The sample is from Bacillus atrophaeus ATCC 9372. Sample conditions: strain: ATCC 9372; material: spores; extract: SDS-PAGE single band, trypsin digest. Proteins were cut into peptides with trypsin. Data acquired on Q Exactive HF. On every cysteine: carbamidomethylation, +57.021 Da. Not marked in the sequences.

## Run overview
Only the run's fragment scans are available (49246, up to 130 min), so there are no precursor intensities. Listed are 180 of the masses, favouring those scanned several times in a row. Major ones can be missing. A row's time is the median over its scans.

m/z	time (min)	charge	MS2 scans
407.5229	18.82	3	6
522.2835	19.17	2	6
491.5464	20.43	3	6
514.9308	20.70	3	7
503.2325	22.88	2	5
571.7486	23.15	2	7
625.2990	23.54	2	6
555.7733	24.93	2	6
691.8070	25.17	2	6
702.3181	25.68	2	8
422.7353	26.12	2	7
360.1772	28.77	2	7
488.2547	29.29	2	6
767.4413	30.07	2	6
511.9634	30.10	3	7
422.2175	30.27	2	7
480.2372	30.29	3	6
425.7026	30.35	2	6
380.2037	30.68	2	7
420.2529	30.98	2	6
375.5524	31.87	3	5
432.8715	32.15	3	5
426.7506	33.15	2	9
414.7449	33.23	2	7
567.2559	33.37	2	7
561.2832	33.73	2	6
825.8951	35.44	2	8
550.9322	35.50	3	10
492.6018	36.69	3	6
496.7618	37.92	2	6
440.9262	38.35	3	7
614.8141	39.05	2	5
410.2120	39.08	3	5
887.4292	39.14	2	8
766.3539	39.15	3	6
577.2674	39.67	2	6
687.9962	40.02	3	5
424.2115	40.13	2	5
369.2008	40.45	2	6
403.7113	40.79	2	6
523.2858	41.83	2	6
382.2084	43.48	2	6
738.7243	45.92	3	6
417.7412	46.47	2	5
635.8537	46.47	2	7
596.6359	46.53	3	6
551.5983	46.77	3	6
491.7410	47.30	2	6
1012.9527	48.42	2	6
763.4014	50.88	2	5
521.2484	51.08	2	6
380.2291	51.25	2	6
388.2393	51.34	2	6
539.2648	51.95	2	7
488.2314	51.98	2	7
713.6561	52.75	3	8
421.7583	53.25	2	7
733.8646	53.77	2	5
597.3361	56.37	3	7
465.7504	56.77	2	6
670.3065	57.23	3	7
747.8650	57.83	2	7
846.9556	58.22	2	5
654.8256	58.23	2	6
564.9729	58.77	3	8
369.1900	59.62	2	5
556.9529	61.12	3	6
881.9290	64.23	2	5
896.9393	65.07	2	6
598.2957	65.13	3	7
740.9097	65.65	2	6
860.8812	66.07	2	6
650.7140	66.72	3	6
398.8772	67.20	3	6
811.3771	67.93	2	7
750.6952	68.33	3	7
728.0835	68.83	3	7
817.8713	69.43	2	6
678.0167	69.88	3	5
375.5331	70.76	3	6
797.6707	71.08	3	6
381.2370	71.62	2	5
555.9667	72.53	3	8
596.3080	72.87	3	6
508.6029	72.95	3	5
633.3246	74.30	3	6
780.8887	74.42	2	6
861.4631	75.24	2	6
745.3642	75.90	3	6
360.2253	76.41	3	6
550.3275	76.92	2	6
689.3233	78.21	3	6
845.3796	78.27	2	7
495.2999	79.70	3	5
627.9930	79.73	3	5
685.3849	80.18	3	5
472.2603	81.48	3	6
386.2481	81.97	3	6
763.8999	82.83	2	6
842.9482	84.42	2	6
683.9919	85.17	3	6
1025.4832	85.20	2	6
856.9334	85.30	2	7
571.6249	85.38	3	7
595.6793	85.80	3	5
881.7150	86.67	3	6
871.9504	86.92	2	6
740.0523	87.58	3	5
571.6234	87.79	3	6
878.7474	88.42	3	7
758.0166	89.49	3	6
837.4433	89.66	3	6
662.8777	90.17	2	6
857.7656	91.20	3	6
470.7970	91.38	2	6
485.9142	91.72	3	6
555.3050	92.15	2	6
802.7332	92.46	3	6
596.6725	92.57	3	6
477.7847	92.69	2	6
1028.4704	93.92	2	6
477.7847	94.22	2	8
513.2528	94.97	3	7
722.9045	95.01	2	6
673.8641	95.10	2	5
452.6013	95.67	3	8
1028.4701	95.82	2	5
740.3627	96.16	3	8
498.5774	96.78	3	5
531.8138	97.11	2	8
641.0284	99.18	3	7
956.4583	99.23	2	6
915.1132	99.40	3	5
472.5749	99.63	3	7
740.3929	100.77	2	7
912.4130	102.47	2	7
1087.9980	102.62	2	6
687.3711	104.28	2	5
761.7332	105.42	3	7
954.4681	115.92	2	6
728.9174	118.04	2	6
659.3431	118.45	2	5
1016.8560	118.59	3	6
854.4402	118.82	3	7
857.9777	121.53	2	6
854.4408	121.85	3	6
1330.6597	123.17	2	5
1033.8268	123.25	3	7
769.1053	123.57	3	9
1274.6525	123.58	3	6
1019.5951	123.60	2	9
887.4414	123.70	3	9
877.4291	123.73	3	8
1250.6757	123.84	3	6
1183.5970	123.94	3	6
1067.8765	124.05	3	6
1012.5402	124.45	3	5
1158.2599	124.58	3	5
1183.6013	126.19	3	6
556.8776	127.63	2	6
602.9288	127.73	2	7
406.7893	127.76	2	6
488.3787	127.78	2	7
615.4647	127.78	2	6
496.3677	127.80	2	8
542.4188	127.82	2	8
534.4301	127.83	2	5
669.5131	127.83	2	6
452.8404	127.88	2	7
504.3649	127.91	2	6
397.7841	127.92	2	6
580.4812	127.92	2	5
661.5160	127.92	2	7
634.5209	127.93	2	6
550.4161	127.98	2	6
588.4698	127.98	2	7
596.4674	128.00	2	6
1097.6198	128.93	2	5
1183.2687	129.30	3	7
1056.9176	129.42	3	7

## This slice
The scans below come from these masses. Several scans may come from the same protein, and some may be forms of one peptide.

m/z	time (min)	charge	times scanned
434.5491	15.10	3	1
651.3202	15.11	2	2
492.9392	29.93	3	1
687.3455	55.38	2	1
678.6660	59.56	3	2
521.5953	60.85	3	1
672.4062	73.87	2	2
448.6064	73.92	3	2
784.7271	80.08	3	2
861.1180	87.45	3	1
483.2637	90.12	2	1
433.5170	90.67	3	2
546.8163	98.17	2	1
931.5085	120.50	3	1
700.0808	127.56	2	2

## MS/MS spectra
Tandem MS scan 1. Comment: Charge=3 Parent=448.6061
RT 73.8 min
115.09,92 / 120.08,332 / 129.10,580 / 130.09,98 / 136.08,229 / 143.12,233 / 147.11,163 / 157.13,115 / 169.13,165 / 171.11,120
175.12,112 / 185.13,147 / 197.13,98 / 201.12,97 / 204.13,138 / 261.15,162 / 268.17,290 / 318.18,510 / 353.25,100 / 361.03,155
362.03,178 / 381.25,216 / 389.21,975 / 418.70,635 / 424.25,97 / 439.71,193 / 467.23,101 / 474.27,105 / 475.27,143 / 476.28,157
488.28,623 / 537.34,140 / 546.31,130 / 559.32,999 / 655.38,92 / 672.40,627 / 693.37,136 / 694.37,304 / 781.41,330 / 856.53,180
Proposed peptide: YKPVALLAVAGGGK (confidence 99%)
Peaks accounted for: y1 (147.11), y2 (204.13), y3 (261.15), y4 (318.18), b3 (389.21), b4 (488.28), b5 (559.32), b6 (672.40), b8 (856.53), y1-H2O (129.10), y1-NH3 (130.09), b6-NH3 (655.38), internal-VA-CO (143.12), internal-AL-CO (157.13), internal-PV-CO (169.13), internal-VA (171.11), internal-AL (185.13), internal-PV (197.13), internal-PVA (268.17), internal-PVAL (381.25), imm Y (136.08)

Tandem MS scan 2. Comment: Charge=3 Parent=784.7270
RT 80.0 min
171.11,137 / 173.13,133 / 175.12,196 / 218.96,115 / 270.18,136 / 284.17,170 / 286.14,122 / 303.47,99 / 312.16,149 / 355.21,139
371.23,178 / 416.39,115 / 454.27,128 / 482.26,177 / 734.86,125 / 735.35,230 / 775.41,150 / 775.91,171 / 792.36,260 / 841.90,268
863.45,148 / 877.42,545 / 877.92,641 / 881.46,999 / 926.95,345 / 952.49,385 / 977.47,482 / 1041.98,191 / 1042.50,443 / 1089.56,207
Proposed peptide: LGVETVAVDSYEHAPAMQVAHK (confidence 99%)
Peaks accounted for: y2 (284.17), y3 (355.21), y4 (454.27), y8 (881.46), y9 (952.49), y10 (1089.56), y13²⁺ (734.86), y14²⁺ (792.36), y15²⁺ (841.90), y16²⁺ (877.42), y17²⁺ (926.95), y18²⁺ (977.47), y19²⁺ (1041.98), b2 (171.11), b3 (270.18), b5-H2O (482.26), internal-GVE (286.14), internal-TVAV (371.23), y16²⁺ 13C (877.92)

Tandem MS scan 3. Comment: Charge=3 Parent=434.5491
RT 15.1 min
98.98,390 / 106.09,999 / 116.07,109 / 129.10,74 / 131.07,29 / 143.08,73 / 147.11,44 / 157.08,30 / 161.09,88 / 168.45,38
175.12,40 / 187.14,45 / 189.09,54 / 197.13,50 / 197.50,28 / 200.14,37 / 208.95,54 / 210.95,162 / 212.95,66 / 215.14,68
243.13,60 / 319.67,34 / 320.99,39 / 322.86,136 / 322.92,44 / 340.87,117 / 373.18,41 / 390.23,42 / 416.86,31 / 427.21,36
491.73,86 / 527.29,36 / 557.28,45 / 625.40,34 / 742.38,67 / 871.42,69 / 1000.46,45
Proposed peptide: STLEESQHTAAK (confidence 99%)
Peaks accounted for: y1 (147.11), y4 (390.23), y5 (527.29), y7 (742.38), y8 (871.42), y9 (1000.46), y10²⁺ (557.28), b2 (189.09), y1-H2O (129.10), y2-H2O (200.14), y6-NH3²⁺ (319.67), y8-H2O²⁺ (427.21), y9-H2O²⁺ (491.73), a2 (161.09)

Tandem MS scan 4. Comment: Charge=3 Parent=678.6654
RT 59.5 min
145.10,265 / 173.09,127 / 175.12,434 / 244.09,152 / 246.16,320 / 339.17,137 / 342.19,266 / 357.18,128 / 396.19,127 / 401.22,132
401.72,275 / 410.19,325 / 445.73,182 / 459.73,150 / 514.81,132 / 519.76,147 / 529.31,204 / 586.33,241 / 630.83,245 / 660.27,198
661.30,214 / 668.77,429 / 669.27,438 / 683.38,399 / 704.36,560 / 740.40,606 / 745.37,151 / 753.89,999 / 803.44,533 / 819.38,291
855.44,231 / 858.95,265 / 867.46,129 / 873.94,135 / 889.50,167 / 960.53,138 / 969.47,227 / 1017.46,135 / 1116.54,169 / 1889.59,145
Proposed peptide: TADSHLGHVFNDGPGPSGLR (confidence 99%)
Peaks accounted for: y1 (175.12), y5 (529.31), y6 (586.33), y7 (683.38), y7²⁺ (342.19), y8 (740.40), y9 (855.44), y10 (969.47), y11 (1116.54), y17²⁺ (873.94), b2 (173.09), b8 (819.38), b8²⁺ (410.19), b9²⁺ (459.73), a2 (145.10), internal-PGPS (339.17)

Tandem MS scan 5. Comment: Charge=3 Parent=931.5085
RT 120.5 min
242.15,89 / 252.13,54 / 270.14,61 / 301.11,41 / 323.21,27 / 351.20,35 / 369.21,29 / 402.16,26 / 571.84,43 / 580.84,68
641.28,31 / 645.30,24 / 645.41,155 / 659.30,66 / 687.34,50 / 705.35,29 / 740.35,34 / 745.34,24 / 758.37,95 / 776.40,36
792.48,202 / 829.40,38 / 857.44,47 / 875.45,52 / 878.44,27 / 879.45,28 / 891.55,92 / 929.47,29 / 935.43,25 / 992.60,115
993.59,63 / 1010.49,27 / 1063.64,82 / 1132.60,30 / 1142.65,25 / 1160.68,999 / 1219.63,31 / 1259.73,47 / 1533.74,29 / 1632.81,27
Proposed peptide: IQYGGSVAVSGLTGGGEVPATVFPFILR (confidence 90%)
Peaks accounted for: y5 (645.41), y5²⁺ (323.21), y6 (792.48), y7 (891.55), y8 (992.60), y9 (1063.64), y10 (1160.68), y10²⁺ (580.84), y11 (1259.73), b2 (242.15), b7 (705.35), b8 (776.40), b9 (875.45), b12 (1132.60), b17 (1533.74), b18 (1632.81), y10-H2O (1142.65), y10-H2O²⁺ (571.84), b7-H2O (687.34), b8-H2O (758.37), b9-H2O (857.44), internal-PAT-H2O (252.13), internal-PAT (270.14), internal-GGGE (301.11), internal-VPAT (369.21)

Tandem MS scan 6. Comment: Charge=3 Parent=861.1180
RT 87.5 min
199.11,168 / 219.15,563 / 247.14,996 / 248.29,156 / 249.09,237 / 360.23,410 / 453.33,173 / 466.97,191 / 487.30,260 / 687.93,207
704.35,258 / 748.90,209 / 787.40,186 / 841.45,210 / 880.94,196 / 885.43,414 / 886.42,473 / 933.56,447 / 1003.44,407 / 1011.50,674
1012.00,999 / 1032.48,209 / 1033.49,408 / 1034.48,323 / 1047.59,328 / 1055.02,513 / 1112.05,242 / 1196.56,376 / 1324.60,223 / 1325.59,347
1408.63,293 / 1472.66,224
Proposed peptide: FVILSPDENAGYEVNPHLVSRPK (confidence 90%)
Peaks accounted for: y4 (487.30), y8 (933.56), y9 (1047.59), y18²⁺ (1011.50), y19²⁺ (1055.02), b2 (247.14), b3 (360.23), a2 (219.15), y18²⁺ 13C (1012.00)

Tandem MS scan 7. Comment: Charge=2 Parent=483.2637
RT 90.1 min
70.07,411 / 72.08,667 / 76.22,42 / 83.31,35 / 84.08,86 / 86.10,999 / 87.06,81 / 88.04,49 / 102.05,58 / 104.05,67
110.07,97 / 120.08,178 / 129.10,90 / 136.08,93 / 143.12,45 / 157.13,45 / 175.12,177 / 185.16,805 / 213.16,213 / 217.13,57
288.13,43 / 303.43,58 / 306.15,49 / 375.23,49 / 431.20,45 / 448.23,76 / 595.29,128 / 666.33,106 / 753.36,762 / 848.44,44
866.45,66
Proposed peptide: VLSAFSWR (confidence 99%)
Peaks accounted for: y1 (175.12), y3 (448.23), y4 (595.29), y5 (666.33), y6 (753.36), y7 (866.45), b2 (213.16), y3-NH3 (431.20), y7-H2O (848.44), a2 (185.16), imm V (72.08), imm L/I (86.10), imm F (120.08)

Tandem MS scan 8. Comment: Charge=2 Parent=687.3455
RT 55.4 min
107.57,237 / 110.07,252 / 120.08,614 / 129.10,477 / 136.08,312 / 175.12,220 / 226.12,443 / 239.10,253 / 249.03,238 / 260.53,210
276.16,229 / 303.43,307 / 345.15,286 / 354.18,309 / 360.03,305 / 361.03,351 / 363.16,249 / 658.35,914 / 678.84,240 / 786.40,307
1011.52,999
Proposed peptide: QSFPQQPGIESR (confidence 90%)
Peaks accounted for: y1 (175.12), y6 (658.35), y7 (786.40), y9 (1011.52), b3 (363.16), b3-H2O (345.15), prec-NH3²⁺ (678.84), internal-PQ (226.12), internal-PQQ (354.18), imm F (120.08)

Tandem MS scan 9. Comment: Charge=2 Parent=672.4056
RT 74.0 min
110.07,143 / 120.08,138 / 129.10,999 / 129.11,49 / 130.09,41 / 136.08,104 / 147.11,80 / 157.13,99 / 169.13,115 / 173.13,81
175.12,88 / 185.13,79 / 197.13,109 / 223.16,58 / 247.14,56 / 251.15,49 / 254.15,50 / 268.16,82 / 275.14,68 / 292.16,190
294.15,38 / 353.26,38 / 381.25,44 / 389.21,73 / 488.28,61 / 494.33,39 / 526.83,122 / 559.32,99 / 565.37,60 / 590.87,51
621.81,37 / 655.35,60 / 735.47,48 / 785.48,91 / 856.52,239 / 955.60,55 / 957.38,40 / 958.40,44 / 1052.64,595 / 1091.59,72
The same neutral mass as scan 1, at another charge and at about the same time. The peaks in common include that scan's b3, b4, b5, b8 and y1.
Proposed peptide: YKPVALLAVAGGGK (confidence 99%)
Peaks accounted for: y1 (147.11), y12 (1052.64), y12²⁺ (526.83), y13²⁺ (590.87), b2 (292.16), b3 (389.21), b4 (488.28), b5 (559.32), b7 (785.48), b8 (856.52), b9 (955.60), y1-H2O (129.10), y1-NH3 (130.09), b2-NH3 (275.14), internal-AL-CO (157.13), internal-PV-CO (169.13), internal-AL (185.13), internal-PV (197.13), internal-PVA (268.16), internal-PVAL (381.25), internal-PVALL (494.33), internal-PVALLA (565.37), imm Y (136.08)

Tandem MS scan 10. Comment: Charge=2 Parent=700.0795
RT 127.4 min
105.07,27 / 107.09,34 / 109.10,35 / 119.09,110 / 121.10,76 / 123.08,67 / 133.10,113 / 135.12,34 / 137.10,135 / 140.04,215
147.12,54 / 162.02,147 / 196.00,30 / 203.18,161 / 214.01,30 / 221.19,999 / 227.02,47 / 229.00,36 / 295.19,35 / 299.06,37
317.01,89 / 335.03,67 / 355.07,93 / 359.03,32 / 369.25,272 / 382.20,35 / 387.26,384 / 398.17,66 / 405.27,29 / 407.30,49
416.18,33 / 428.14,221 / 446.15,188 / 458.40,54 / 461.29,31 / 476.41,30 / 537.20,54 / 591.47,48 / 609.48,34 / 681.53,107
Proposed peptide: unassigned

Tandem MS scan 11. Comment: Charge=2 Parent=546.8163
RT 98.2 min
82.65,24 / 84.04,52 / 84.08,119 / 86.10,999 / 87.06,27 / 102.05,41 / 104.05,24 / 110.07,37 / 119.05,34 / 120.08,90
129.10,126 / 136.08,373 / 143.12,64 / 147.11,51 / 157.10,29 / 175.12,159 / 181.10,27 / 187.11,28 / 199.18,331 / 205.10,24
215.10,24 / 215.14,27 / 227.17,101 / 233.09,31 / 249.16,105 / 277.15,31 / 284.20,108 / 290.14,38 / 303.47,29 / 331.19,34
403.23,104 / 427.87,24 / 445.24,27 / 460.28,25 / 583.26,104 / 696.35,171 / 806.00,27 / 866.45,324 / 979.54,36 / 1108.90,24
Proposed peptide: ILGIIYMNR (confidence 99%)
Peaks accounted for: y1 (175.12), y4 (583.26), y5 (696.35), y7 (866.45), y8 (979.54), b2 (227.17), b3 (284.20), a2 (199.18), imm L/I (86.10), imm N (87.06), imm M (104.05), imm Y (136.08)

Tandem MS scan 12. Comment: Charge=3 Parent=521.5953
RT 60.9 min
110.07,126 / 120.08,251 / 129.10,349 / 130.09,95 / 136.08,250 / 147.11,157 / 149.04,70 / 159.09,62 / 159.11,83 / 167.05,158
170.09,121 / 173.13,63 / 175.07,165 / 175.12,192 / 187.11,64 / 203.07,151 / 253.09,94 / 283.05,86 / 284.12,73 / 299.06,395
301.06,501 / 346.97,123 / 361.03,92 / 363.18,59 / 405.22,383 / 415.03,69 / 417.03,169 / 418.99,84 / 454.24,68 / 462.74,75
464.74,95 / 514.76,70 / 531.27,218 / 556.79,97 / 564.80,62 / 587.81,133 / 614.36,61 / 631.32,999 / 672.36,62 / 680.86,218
Proposed peptide: DSVSLHDARFPYR (confidence 99%)
Peaks accounted for: y1 (175.12), y6²⁺ (405.22), y7²⁺ (462.74), y8²⁺ (531.27), y9²⁺ (587.81), y10²⁺ (631.32), y11²⁺ (680.86), y11³⁺ (454.24), b2 (203.07), b3-H2O (284.12), a2 (175.07), internal-SV-CO (159.11), internal-SV (187.11), internal-HD (253.09), imm H (110.07), imm F (120.08), imm Y (136.08)

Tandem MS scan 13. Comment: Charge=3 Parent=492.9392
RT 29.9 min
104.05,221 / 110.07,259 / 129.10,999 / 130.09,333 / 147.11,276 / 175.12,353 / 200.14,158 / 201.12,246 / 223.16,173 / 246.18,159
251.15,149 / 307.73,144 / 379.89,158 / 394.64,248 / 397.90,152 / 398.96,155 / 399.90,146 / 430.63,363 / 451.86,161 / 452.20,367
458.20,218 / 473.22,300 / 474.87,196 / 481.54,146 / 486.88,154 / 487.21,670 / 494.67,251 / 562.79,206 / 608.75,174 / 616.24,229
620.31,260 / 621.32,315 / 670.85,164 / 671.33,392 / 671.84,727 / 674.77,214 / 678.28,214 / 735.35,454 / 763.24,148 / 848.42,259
Proposed peptide: unknown

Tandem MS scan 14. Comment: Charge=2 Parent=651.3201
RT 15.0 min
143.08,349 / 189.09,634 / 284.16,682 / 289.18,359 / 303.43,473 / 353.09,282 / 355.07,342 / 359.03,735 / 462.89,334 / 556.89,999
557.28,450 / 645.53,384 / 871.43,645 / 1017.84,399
Same neutral mass as scan 3, at another charge and at about the same time. The peaks in common include scan 3's b2, y8 and y10²⁺.
Proposed peptide: STLEESQHTAAK (confidence 90%)
Peaks accounted for: y3 (289.18), y8 (871.43), y10²⁺ (557.28), b2 (189.09), b3-H2O (284.16)

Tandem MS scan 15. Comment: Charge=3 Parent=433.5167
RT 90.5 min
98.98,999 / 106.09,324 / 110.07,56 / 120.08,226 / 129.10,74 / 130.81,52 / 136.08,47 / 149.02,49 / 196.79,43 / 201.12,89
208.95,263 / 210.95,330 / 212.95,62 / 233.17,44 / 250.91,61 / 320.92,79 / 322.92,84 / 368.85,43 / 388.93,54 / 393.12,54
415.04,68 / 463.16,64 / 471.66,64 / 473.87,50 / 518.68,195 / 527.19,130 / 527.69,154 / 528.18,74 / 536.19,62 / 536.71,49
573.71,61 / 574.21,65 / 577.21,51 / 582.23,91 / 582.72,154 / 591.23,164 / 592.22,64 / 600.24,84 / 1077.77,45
Proposed peptide: unknown

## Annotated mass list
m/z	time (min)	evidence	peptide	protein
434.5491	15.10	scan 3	STLEESQHTAAK	Competence protein (A0ABM5LUV0)
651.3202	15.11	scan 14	STLEESQHTAAK	Competence protein (A0ABM5LUV0)
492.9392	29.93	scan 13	unlabelled	-
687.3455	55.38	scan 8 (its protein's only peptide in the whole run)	QSFPQQPGIESR	YqfQ (A0ABM5LZ92) (rests on one peptide)
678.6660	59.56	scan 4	TADSHLGHVFNDGPGPSGLR	msrB
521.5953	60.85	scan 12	DSVSLHDARFPYR	Competence protein (A0ABM5LUV0)
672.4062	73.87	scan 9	YKPVALLAVAGGGK	Oxidoreductase, NAD(P)H-FMN and ferric iron reductase (A0ABM5LU70)
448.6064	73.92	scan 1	YKPVALLAVAGGGK	Oxidoreductase, NAD(P)H-FMN and ferric iron reductase (A0ABM5LU70)
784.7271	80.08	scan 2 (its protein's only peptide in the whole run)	LGVETVAVDSYEHAPAMQVAHK	purT (rests on one peptide)
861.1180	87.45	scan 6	FVILSPDENAGYEVNPHLVSRPK	pheA
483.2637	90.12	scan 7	VLSAFSWR	pheA
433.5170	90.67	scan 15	unlabelled	-
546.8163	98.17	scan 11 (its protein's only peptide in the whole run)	ILGIIYMNR	HTH-type transcriptional regulator (A0ABM5M195) (rests on one peptide)
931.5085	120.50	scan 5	IQYGGSVAVSGLTGGGEVPATVFPFILR	Oxidoreductase (A0ABM5LUQ6)
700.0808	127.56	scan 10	unlabelled	-

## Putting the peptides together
- Scans 3, 12 and 14: 2 peptides of Competence protein (BATR1942_03190, A0ABM5LUV0). These scans cover residues 16-40 of its 49 residues.
- Scans 6 and 7: 2 peptides of Prephenate dehydratase (pheA, A0ABM5LZE9). These scans cover residues 178-200 and 219-226 of its 285 residues.